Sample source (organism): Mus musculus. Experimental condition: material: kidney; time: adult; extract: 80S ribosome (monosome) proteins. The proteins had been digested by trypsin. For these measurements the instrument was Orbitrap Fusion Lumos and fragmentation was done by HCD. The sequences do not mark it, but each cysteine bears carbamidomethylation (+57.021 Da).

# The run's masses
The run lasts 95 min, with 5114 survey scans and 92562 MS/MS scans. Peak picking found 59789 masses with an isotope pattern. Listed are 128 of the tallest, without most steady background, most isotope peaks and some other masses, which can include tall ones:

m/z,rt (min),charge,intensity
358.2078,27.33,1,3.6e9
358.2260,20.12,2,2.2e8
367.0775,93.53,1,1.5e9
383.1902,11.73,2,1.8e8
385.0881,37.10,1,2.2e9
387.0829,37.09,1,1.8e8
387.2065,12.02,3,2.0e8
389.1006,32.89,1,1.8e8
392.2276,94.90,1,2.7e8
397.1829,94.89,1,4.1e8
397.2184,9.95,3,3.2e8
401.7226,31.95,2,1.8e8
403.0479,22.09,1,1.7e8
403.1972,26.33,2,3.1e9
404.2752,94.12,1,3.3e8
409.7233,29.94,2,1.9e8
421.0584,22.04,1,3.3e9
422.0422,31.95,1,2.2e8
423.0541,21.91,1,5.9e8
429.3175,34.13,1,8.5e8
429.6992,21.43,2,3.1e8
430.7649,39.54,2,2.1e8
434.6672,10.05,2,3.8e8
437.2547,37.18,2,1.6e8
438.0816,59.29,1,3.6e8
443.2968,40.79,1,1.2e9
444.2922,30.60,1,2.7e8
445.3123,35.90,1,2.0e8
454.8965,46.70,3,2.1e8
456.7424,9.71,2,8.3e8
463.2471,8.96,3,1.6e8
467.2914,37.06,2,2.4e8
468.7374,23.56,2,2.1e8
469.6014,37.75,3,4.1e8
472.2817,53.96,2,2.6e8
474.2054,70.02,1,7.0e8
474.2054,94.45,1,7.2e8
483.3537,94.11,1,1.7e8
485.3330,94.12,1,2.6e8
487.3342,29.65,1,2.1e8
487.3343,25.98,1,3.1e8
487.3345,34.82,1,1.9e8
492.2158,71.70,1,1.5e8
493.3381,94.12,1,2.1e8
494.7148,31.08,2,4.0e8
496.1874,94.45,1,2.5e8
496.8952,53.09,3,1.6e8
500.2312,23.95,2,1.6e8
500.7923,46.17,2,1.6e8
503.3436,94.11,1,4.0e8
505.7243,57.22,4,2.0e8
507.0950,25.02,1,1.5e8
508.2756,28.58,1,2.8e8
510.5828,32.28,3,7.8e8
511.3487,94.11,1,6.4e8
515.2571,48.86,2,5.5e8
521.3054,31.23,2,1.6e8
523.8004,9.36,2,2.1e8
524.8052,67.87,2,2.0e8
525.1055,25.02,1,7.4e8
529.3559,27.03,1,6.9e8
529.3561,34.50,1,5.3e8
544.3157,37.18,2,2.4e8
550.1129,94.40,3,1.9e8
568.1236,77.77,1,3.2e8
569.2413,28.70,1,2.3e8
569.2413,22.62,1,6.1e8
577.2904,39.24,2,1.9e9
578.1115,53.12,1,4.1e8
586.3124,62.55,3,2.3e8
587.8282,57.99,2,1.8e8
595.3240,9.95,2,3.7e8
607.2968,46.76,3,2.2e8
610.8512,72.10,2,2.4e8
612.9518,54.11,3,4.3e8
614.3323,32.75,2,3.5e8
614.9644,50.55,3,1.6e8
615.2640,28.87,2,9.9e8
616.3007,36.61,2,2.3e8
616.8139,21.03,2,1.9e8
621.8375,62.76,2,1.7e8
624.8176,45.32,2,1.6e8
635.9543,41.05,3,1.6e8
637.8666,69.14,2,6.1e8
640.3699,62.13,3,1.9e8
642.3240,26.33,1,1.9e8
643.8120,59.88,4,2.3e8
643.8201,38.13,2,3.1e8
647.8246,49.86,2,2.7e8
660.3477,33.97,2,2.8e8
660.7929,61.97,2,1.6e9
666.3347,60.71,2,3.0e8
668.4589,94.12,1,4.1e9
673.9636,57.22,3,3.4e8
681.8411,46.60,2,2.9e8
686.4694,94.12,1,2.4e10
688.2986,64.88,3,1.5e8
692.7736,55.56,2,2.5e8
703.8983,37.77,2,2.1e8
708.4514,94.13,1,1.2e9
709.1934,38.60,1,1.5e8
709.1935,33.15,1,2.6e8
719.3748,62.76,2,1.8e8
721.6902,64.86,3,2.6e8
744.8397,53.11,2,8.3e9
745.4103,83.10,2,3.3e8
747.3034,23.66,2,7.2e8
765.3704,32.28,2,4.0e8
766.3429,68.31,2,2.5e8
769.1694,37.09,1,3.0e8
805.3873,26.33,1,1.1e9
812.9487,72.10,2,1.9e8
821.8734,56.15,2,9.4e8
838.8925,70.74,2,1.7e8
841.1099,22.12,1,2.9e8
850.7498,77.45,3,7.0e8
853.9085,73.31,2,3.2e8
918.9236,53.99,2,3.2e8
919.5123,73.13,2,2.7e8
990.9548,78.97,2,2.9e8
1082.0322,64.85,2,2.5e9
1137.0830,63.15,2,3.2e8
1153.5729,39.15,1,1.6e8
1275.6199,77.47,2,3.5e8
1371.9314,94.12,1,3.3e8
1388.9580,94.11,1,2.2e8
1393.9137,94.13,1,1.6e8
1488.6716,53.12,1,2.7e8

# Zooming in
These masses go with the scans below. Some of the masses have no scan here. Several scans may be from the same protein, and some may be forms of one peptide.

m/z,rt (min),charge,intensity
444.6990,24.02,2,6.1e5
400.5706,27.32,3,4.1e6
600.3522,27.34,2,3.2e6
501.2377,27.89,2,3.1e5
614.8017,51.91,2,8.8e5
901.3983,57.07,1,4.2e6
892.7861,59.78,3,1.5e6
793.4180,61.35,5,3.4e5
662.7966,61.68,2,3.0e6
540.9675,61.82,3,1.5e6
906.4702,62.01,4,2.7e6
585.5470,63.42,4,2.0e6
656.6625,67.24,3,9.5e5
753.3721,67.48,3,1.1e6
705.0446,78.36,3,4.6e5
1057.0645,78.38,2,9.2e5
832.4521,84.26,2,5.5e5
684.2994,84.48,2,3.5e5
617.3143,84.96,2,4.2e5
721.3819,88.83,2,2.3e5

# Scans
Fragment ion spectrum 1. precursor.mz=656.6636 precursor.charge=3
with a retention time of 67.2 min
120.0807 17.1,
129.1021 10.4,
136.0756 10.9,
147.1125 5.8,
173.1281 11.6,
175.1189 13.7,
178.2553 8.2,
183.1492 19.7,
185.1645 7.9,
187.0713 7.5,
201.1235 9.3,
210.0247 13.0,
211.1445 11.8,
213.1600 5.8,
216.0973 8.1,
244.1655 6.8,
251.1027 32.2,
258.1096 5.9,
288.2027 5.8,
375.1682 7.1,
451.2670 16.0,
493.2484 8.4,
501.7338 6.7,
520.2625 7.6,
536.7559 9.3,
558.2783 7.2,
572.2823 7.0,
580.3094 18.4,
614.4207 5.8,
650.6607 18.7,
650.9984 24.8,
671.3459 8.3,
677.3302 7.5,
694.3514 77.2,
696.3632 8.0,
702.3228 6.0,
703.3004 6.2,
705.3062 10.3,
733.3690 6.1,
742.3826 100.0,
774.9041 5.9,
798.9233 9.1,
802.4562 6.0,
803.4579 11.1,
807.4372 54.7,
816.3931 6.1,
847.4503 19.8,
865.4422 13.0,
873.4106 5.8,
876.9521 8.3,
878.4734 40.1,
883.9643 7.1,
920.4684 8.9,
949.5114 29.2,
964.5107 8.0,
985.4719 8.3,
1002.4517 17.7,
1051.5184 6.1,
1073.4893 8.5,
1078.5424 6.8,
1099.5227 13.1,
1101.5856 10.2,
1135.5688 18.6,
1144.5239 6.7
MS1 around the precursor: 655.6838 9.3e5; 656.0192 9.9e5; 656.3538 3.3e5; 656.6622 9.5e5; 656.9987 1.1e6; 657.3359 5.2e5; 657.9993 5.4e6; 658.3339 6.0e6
Ranked matches:
1. QSGFGKDLGEAALNEYLR: 99%
Labelled peaks:
y1 +R 175.1189
y2 +L 288.2027
y3 +Y 451.2670
y4 +E 580.3094
y5 +N 694.3514
y6 +L 807.4372
y7 +A 878.4734
y8 +A 949.5114
y9 +E 1078.5424
y10 +G 1135.5688
y14^2 774.9041
y16^2 +GF 876.9521
y17^2 +S 920.4684
b2 +QS 216.0973
y5-NH3 677.3302
b7-H2O 702.3228
b7-NH3 703.3004
b8-NH3 816.3931
b9-NH3 873.4106
b10-NH3 1002.4517
b10-NH3^2 501.7338
b11-NH3 1073.4893
b11-H2O^2 536.7559
b12-NH3 1144.5239
parent-H2O^3 650.6607
internal GE 187.0713
internal GEA 258.1096
F immonium 120.0807
Y immonium 136.0756
parent-H2O^3+i 650.9984

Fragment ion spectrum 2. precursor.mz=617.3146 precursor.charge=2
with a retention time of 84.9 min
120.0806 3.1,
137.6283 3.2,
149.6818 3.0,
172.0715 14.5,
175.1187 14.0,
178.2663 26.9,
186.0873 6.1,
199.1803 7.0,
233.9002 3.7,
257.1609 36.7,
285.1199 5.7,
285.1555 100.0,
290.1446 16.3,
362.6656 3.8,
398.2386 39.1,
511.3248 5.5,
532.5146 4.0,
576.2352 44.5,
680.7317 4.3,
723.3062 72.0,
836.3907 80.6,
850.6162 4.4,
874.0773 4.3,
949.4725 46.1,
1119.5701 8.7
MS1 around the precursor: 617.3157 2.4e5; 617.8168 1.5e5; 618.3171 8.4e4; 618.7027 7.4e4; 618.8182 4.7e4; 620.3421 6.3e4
Ranked matches:
1. (carb)-AGLILFGNDDR: 90%
Labelled peaks:
y1 +R 175.1187
y2 +D 290.1446
y5 +GND 576.2352
y6 +F 723.3062
y7 +L 836.3907
y8 +I 949.4725
y10 +GL 1119.5701
b2 +(carb)-AG 172.0715
b3 +L 285.1555
b4 +I 398.2386
b5 +L 511.3248
a3 257.1609
F immonium 120.0806

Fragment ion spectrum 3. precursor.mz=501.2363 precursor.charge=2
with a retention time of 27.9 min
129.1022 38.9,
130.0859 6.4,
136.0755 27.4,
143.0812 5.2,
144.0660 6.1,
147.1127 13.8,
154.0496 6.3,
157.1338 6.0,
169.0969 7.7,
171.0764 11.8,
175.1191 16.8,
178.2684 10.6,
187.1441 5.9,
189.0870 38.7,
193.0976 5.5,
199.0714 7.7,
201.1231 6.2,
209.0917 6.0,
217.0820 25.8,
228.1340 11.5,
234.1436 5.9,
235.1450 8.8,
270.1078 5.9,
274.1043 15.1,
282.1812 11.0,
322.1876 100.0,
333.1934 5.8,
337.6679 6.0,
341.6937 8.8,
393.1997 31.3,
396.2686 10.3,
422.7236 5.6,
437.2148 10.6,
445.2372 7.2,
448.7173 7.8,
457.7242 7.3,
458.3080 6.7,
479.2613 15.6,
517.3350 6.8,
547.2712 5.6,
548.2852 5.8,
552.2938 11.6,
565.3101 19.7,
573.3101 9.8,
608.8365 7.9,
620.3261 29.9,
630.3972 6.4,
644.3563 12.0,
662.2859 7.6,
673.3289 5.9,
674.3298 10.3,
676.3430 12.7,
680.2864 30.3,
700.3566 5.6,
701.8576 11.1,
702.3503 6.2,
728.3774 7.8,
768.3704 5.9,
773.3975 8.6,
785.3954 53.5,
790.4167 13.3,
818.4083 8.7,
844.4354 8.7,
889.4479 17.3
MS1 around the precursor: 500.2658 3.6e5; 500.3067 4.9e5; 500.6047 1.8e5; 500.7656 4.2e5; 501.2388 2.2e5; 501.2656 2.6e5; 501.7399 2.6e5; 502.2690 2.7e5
Ranked matches:
1. SEGYKDFR: 99%
Labelled peaks:
y1 +R 175.1191
y2 +F 322.1876
y3 +D 437.2148
y4 +K 565.3101
y5 +Y 728.3774
y6 +G 785.3954
y6^2 393.1997
y7^2 +E 457.7242
b2 +SE 217.0820
b3 +G 274.1043
b6 +YKD 680.2864
y4-NH3 548.2852
y6-NH3 768.3704
y7-H2O^2 448.7173
b2-H2O 199.0714
a2 189.0870
Y immonium 136.0755

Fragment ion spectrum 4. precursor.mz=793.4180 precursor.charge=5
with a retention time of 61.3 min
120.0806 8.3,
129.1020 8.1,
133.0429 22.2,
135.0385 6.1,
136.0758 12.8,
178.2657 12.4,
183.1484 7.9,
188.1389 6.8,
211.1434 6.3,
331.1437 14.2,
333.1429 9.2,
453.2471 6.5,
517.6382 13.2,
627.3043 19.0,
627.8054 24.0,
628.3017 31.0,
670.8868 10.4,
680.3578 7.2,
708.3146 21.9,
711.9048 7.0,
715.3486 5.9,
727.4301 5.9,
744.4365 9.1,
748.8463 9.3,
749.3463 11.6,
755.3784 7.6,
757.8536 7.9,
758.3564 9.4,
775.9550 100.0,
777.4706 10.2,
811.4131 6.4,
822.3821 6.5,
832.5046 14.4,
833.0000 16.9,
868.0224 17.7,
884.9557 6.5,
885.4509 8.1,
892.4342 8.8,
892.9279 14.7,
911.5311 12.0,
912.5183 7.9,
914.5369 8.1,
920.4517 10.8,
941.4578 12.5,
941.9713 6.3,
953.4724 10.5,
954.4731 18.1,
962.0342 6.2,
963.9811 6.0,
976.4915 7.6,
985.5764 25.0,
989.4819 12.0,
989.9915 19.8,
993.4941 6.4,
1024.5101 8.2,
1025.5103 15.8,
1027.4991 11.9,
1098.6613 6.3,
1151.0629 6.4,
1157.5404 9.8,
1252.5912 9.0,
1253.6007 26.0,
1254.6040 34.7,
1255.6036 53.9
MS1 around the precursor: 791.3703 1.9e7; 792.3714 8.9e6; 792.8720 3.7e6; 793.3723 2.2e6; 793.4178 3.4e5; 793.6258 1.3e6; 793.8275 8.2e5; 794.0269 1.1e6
Ranked matches:
1. VLKEVESVTPEHCIFASNTSALPINQIAAVSKRPEK: 90%
Labelled peaks:
y6 744.4365
y8 +AV 914.5369
y9 +A 985.5764
y10 +I 1098.6613
y12^2 +NQ 670.8868
y13^2 +I 727.4301
y14^2 +P 775.9550
y14^3 517.6382
y15^2 +L 832.5046
y16^2 +A 868.0224
y17^2 +S 911.5311
b14^2 811.4131
b15^2 +F 884.9557
b17^2 +AS 963.9811
y1-H2O 129.1020
internal PINQ 453.2471
F immonium 120.0806
C(cam) immonium 133.0429
y15^2+i 833.0000
b15^2+i 885.4509

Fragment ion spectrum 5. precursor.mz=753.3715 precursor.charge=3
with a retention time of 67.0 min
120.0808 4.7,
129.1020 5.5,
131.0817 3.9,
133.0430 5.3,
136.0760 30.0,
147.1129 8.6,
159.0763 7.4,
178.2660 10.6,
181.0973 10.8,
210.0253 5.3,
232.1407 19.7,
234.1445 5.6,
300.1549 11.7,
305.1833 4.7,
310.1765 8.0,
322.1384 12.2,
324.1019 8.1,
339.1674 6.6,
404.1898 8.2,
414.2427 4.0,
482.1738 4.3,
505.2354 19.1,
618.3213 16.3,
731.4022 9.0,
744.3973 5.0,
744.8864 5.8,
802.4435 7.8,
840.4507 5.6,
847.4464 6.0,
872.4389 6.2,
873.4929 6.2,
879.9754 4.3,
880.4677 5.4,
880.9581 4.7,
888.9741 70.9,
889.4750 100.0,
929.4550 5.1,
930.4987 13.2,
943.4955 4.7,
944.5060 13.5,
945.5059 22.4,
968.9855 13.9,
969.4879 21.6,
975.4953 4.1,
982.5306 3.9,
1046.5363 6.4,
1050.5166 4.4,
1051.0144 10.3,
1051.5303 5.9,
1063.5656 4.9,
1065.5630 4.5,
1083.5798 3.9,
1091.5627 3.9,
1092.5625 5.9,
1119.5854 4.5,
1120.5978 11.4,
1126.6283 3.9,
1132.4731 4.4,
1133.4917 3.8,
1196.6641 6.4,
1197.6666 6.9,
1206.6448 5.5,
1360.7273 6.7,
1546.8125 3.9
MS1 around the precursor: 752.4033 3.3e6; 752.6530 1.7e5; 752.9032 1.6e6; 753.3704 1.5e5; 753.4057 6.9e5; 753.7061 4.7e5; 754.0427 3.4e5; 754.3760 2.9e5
Ranked matches:
1. SAYCPYSRFPVGAALLTGDGR: 99%
Labelled peaks:
y2 +GR 232.1407
y4 +GD 404.1898
y5 +T 505.2354
y6 +L 618.3213
y7 +L 731.4022
y8 +A 802.4435
y9 +A 873.4929
y10 +G 930.4987
y12 +PV 1126.6283
y16^2 840.4507
y17^2 +P 888.9741
y18^2 +C 968.9855
y19^2 +Y 1050.5166
b2 +SA 159.0763
b3 +Y 322.1384
b4 +C 482.1738
b9 1132.4731
y17-H2O^2 879.9754
y17-NH3^2 880.4677
a2 131.0817
internal YC 324.1019
F immonium 120.0808
C(cam) immonium 133.0430
Y immonium 136.0760
y17^2+i 889.4750
y18^2+i 969.4879
y19^2+i 1051.0144

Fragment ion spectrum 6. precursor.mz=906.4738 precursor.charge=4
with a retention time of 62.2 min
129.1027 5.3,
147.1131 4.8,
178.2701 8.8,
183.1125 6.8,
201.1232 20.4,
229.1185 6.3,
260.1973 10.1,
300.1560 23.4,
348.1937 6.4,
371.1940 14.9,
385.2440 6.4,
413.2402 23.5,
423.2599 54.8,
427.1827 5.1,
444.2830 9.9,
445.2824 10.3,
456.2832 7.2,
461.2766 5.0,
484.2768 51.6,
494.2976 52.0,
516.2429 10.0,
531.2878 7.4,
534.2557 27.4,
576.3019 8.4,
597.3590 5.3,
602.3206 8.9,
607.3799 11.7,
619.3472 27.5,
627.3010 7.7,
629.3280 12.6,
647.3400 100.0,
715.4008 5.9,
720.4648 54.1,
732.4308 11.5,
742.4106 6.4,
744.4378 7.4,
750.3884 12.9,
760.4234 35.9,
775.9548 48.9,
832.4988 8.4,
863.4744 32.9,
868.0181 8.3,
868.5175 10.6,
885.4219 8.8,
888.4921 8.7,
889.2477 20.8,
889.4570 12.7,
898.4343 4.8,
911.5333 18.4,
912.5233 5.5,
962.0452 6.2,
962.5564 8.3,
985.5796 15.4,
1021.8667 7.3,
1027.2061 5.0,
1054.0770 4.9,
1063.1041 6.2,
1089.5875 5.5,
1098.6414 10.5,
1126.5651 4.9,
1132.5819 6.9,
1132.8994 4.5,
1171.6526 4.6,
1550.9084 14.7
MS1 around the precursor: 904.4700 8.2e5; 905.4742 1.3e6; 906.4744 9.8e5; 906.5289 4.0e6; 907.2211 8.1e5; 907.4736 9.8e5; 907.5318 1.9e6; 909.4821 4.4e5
Against scan 4, the neutral mass is about 340.19 Da lighter. Shared peaks include scan 4's y6, y9, y14^2, y15^2, y16^2 and y17^2.
Ranked matches:
1. EVESVTPEHCIFASNTSALPINQIAAVSKRPEK: 90%
Labelled peaks:
y1 +K 147.1131
y6 744.4378
y9 +AAV 985.5796
y14 1550.9084
y14^2 775.9548
y15^2 +L 832.4988
y16^2 +A 868.0181
y17^2 +S 911.5333
y22^2 1171.6526
y28^3 1027.2061
b2 +EV 229.1185
y1-H2O 129.1027
y20-NH3^2 1054.0770
b4-H2O 427.1827
b6-H2O 627.3010
a2 201.1232
y16^2+i 868.5175

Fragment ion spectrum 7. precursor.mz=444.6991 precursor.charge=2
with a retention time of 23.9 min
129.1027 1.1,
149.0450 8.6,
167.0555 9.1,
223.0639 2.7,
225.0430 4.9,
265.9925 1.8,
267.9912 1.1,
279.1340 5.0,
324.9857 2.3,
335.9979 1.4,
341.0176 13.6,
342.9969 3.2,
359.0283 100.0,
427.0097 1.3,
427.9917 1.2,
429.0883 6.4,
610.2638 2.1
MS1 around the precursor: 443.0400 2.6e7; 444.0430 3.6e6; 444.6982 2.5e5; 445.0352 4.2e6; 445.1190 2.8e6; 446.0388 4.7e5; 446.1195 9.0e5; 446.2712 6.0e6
Ranked matches: no reliable match

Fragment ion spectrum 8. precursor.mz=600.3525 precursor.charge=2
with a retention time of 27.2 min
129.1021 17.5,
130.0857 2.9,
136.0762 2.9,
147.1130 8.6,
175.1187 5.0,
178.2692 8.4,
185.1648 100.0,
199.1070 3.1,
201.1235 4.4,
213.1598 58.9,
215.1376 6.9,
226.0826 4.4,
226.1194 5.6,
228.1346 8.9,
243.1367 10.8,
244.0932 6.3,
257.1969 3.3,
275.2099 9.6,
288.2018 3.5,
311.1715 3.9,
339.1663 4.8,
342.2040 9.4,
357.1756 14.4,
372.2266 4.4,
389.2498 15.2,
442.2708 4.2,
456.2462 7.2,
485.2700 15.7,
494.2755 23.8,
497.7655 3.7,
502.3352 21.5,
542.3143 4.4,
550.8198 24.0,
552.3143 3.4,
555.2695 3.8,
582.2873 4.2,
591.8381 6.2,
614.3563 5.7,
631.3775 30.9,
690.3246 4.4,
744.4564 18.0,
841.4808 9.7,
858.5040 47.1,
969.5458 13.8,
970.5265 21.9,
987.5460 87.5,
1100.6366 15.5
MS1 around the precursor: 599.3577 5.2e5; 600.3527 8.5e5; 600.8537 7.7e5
Ranked matches:
1. VLENIELNKK: 99%
Labelled peaks:
y1 +K 147.1130
y2 +K 275.2099
y3 +N 389.2498
y4 +L 502.3352
y5 +E 631.3775
y6 +I 744.4564
y7 +N 858.5040
y8 +E 987.5460
y8^2 494.2755
y9 +L 1100.6366
y9^2 550.8198
b2 +VL 213.1598
b3 +E 342.2040
b4 +N 456.2462
y1-H2O 129.1021
y1-NH3 130.0857
y2-H2O 257.1969
y3-NH3 372.2266
y5-NH3 614.3563
y7-NH3 841.4808
y8-H2O 969.5458
y8-NH3 970.5265
y8-H2O^2 485.2700
a2 185.1648
parent-NH3^2 591.8381
internal EN-H2O 226.0826
internal NI 228.1346
internal EN 244.0932
internal LEN-H2O 339.1663
internal LEN 357.1756

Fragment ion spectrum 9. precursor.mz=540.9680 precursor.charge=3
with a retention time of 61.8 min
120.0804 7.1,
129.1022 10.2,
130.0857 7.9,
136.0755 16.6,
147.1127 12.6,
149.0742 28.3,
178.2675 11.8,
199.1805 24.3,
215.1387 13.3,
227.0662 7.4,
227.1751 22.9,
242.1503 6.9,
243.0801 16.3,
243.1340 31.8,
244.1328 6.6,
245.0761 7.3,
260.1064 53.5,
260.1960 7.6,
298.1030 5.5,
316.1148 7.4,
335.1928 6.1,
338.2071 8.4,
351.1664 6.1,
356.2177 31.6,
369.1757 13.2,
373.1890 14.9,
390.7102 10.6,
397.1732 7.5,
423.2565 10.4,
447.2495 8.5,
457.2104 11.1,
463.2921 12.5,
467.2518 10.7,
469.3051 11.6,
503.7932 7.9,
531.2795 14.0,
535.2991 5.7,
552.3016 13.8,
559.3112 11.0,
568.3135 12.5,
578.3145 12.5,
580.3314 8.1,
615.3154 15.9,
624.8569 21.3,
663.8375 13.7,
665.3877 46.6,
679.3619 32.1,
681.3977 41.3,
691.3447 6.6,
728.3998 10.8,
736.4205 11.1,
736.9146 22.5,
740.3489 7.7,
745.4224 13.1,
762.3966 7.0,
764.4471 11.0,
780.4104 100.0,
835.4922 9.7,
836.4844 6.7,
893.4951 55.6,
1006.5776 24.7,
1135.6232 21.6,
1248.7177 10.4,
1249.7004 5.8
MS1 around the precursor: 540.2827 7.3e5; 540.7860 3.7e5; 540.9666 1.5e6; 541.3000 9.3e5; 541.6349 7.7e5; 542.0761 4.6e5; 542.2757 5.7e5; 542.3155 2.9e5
Ranked matches:
1. MQLLEIITTDKTSK: 99%
Labelled peaks:
y1 +K 147.1127
y3 +TS 335.1928
y4 +K 463.2921
y5 +D 578.3145
y6 +T 679.3619
y7 +T 780.4104
y7^2 390.7102
y8 +I 893.4951
y8^2 447.2495
y9 +I 1006.5776
y9^2 503.7932
y10 +E 1135.6232
y10^2 568.3135
y11^2 +L 624.8569
y12^2 +L 681.3977
y13^2 +Q 745.4224
b2 +MQ 260.1064
b3 +L 373.1890
b5 +LE 615.3154
b6 +I 728.3998
y1-H2O 129.1022
y1-NH3 130.0857
y7-H2O 762.3966
y10-H2O^2 559.3112
y13-H2O^2 736.4205
y13-NH3^2 736.9146
b2-NH3 243.0801
internal LL-CO 199.1805
internal IT 215.1387
internal LL 227.1751
internal QL 242.1503
internal LE 243.1340
internal LLE-H2O 338.2071
internal LLE 356.2177
internal LLEI 469.3051

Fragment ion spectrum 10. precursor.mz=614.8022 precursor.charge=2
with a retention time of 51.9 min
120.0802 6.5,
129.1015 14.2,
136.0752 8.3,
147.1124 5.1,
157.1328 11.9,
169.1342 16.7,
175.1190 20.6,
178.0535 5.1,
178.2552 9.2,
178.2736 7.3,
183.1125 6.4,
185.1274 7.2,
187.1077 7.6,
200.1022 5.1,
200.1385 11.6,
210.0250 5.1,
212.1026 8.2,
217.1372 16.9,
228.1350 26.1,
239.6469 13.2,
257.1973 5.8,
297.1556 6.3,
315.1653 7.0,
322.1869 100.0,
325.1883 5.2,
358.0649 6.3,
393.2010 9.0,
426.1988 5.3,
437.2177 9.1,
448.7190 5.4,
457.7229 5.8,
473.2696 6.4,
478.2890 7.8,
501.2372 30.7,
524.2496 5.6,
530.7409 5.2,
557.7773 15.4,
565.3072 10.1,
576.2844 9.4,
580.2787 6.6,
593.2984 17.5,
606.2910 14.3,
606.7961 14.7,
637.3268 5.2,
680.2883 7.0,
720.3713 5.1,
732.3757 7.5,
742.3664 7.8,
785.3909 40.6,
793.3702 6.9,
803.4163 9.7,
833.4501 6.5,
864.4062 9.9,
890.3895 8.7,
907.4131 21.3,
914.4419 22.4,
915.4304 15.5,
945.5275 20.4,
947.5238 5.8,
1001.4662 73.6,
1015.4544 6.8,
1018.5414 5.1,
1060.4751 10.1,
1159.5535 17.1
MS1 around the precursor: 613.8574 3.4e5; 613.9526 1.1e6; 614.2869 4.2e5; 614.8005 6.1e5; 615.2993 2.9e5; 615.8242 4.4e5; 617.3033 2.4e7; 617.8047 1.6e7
Compared with scan 3, the neutral mass is about 227.13 Da heavier. Recurring here: scan 3's y1, y2, y3, y4, y6, y6^2 and y7^2. Shifted by that mass: that scan's b3 to 501.2372 (b5 here), b6 to 907.4131 (b8 here).
Ranked matches:
1. (carb)-AISEGYKDFR: 90%
Labelled peaks:
y1 +R 175.1190
y2 +F 322.1869
y3 +D 437.2177
y4 +K 565.3072
y6 +GY 785.3909
y6^2 393.2010
y7 +E 914.4419
y7^2 457.7229
y8 +S 1001.4662
y9^2 +I 557.7773
b2 +(carb)-AI 228.1350
b3 +S 315.1653
b5 +EG 501.2372
b8 +YKD 907.4131
y7-H2O^2 448.7190
b3-H2O 297.1556
b4-H2O 426.1988
b8-NH3 890.3895
a2 200.1385
parent-NH3^2 606.2910
F immonium 120.0802
Y immonium 136.0752
parent-NH3^2+i 606.7961

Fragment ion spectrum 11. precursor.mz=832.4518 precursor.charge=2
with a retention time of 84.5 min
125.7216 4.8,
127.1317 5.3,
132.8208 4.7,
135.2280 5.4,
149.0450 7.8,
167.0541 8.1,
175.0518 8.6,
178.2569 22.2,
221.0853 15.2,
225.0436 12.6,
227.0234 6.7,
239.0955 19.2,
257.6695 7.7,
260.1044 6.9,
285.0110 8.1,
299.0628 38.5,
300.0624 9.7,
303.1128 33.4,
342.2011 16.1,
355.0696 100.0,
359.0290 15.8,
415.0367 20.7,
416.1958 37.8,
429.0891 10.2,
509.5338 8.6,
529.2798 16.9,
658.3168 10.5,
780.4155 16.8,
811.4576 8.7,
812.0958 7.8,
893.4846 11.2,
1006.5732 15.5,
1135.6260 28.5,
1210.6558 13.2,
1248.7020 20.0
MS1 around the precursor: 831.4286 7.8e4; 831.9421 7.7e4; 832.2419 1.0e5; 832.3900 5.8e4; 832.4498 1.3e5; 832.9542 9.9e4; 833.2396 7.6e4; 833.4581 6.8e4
Compared with scan 9, the neutral mass is about 43.01 Da heavier. The peaks in common include that scan's y7, y8, y9 and y10. Shifted by that mass: that scan's b2 to 303.1128, b3 to 416.1958, b5 to 658.3168.
Ranked matches:
1. (carb)-MQLLEIITTDKTSK: 85%
Labelled peaks:
y7 780.4155
y8 +I 893.4846
y9 +I 1006.5732
y10 +E 1135.6260
y11 +L 1248.7020
b1 +(carb)-M 175.0518
b2 +Q 303.1128
b3 +L 416.1958
b4 +L 529.2798
b5 +E 658.3168

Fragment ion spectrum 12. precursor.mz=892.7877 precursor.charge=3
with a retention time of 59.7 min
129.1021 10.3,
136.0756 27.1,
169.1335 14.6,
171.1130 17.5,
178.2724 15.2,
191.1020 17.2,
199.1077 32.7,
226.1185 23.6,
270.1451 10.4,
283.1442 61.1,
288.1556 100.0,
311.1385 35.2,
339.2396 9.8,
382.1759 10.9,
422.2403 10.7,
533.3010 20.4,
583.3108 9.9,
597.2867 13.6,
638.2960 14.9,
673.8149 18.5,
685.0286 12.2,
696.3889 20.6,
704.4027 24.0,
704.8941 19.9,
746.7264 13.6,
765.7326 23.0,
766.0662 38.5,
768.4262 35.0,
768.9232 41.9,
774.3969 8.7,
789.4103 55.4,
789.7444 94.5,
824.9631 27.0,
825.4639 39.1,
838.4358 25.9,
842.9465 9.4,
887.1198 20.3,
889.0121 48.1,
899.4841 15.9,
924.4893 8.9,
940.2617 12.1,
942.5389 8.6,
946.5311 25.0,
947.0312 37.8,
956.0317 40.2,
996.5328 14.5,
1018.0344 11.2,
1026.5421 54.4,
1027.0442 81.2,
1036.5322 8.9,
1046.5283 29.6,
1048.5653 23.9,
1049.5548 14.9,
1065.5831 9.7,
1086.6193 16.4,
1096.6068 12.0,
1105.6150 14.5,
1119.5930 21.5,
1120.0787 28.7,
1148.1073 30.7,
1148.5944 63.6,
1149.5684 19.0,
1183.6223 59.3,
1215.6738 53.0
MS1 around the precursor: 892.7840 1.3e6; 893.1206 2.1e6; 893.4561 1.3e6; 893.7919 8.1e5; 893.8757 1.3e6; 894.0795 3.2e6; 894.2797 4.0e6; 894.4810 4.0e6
Ranked matches:
1. YFAGWCDKIQGATIPINQARPNR: 90%
Labelled peaks:
y9 1065.5831
y9^2 533.3010
y13^2 704.4027
y14^2 +Q 768.4262
y15^2 +I 824.9631
y16^2 +K 889.0121
y17^2 +D 946.5311
y18^2 +C 1026.5421
y19^2 +W 1119.5930
y20^2 +G 1148.1073
y20^3 765.7326
y21^2 +A 1183.6223
y21^3 789.4103
b2 +YF 311.1385
b3 +A 382.1759
y7-NH3 838.4358
y9-NH3 1048.5653
y18-NH3^2 1018.0344
a2 283.1442
parent-NH3^3 887.1198
Y immonium 136.0756
y20^3+i 766.0662
y14^2+i 768.9232
y21^3+i 789.7444
y15^2+i 825.4639
y17^2+i 947.0312
y18^2+i 1027.0442

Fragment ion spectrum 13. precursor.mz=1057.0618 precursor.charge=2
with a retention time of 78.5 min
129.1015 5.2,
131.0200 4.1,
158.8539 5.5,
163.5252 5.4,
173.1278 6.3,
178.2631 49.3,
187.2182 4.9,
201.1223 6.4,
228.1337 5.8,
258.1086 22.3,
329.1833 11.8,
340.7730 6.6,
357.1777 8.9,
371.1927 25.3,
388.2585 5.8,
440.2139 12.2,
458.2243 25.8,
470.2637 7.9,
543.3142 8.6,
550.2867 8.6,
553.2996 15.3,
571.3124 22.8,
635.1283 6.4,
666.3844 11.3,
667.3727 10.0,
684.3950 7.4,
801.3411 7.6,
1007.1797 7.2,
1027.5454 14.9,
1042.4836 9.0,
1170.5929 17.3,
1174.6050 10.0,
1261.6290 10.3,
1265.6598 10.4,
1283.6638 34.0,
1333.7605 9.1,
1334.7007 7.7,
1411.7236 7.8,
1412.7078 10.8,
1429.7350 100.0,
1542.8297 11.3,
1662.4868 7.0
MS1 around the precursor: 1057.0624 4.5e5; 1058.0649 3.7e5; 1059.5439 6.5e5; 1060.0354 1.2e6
Ranked matches:
1. TVQELLPASFGPEDLQKIQ: 99%
Labelled peaks:
y3 +KIQ 388.2585
y9 1027.5454
y10 +F 1174.6050
y11 +S 1261.6290
y13 +PA 1429.7350
y14 +L 1542.8297
b2 +TV 201.1223
b3 +Q 329.1833
b4 +E 458.2243
b5 +L 571.3124
b6 +L 684.3950
y13-H2O 1411.7236
y13-NH3 1412.7078
b4-H2O 440.2139
b5-H2O 553.2996
b6-H2O 666.3844
b6-NH3 667.3727
a2 173.1278
a5 543.3142
internal VQ 228.1337
internal QE 258.1086
internal VQE 357.1777
internal QEL 371.1927
internal VQEL 470.2637

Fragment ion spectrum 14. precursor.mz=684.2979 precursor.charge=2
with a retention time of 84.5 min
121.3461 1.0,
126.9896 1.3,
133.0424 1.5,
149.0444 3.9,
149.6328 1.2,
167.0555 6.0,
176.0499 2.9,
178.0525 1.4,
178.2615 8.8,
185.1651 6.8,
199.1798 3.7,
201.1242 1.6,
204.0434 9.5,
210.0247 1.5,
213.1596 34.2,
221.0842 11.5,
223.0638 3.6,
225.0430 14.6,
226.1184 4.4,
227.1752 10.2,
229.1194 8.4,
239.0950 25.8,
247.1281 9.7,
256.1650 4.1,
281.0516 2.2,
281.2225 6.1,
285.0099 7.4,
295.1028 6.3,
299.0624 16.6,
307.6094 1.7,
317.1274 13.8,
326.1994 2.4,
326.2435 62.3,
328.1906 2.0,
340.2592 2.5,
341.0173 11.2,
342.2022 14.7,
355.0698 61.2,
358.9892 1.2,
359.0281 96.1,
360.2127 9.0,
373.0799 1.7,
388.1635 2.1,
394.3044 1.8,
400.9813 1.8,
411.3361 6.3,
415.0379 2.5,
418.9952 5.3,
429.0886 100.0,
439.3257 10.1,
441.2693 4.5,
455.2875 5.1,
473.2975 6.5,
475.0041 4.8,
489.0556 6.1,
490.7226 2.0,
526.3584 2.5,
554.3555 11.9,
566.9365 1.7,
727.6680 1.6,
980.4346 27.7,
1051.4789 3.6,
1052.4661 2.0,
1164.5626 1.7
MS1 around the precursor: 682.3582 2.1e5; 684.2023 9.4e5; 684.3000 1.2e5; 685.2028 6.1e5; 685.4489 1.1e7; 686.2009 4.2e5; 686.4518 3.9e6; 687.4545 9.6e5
Ranked matches: no reliable match

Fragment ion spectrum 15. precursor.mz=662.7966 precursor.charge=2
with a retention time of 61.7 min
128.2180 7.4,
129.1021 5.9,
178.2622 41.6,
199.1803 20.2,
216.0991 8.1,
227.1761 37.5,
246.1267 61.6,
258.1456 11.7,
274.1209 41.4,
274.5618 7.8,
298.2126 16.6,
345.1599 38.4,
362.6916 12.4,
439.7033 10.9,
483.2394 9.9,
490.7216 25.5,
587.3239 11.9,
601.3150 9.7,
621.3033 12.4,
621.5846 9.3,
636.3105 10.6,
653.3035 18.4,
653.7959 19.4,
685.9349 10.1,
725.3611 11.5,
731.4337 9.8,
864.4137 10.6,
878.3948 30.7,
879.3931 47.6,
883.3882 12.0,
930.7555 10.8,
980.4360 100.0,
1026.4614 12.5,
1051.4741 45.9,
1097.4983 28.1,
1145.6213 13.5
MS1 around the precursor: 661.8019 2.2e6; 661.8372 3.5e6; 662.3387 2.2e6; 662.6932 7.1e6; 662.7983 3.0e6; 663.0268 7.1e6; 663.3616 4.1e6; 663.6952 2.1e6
Ranked matches:
1. CLAPMMSEVMR: 90%
Labelled peaks:
y5 621.3033
y7 +MM 883.3882
y8 +P 980.4360
y8^2 490.7216
y9 +A 1051.4741
b2 +CL 274.1209
b3 +A 345.1599
a2 246.1267
parent-H2O^2 653.7959

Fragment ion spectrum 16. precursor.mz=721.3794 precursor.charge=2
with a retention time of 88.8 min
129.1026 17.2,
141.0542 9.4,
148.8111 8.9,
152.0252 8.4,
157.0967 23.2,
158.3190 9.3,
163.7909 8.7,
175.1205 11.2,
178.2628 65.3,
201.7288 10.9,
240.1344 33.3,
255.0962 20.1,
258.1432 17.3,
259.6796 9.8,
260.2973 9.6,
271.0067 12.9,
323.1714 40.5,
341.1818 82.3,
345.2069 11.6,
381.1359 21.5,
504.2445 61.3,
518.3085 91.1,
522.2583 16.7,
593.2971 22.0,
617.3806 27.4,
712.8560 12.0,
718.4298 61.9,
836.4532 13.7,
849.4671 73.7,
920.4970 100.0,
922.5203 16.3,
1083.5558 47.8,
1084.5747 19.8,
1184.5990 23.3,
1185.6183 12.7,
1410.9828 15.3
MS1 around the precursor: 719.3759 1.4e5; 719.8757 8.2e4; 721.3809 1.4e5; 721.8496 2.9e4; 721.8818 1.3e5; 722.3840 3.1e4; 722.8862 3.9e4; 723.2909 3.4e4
Ranked matches:
1. (carb)-LTTYAMTVPFVR: 90%
Labelled peaks:
y1 +R 175.1205
y4 +PFV 518.3085
y5 +V 617.3806
y6 +T 718.4298
y7 +M 849.4671
y8 +A 920.4970
y9 +Y 1083.5558
y10 +T 1184.5990
b1 +(carb)-L 157.0967
b2 +T 258.1432
b4 +TY 522.2583
b5 +A 593.2971
b2-H2O 240.1344
b3-H2O 341.1818
b4-H2O 504.2445
a1 129.1026
parent-NH3^2 712.8560

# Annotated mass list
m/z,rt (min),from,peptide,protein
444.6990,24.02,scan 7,unassigned,-
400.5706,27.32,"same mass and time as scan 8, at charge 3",VLENIELNKK,Eif3l
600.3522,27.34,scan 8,VLENIELNKK,Eif3l
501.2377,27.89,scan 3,SEGYKDFR,Cda
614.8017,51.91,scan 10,(carb)-AISEGYKDFR,Cda
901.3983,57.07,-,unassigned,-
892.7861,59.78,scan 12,YFAGWCDKIQGATIPINQARPNR,Aldh1l1
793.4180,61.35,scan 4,VLKEVESVTPEHCIFASNTSALPINQIAAVSKRPEK,Hadha
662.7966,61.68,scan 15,CLAPMMSEVMR,Hadha
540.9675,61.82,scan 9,MQLLEIITTDKTSK,Hadha
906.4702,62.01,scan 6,EVESVTPEHCIFASNTSALPINQIAAVSKRPEK,Hadha
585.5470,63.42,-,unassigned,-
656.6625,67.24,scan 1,QSGFGKDLGEAALNEYLR,Aldh1l1
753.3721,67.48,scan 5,SAYCPYSRFPVGAALLTGDGR,Cda
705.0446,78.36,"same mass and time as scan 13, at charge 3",TVQELLPASFGPEDLQKIQ,Cda
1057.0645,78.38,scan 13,TVQELLPASFGPEDLQKIQ,Cda
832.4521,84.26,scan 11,(carb)-MQLLEIITTDKTSK,Hadha
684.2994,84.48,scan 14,unassigned,-
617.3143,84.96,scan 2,(carb)-AGLILFGNDDR,Aldh1l1
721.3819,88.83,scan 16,(carb)-LTTYAMTVPFVR,Hadha

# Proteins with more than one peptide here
- Scans 1, 2 and 12: 3 peptides of Cytosolic 10-formyltetrahydrofolate dehydrogenase (Aldh1l1, Q8R0Y6). These scans cover residues 275-285, 532-554 and 877-894 of its 902 residues.
- Scans 3, 5, 10 and 13: 4 peptides of Cytidine deaminase (Cda, P56389). These scans cover residues 28-48, 74-83 and 128-146 of its 146 residues.
- Scans 4, 6, 9, 11, 15 and 16: 5 peptides of Trifunctional enzyme subunit alpha, mitochondrial (Hadha, Q8BMS1). These scans cover residues 268-279, 458-493, 506-519 and 550-560 of its 763 residues.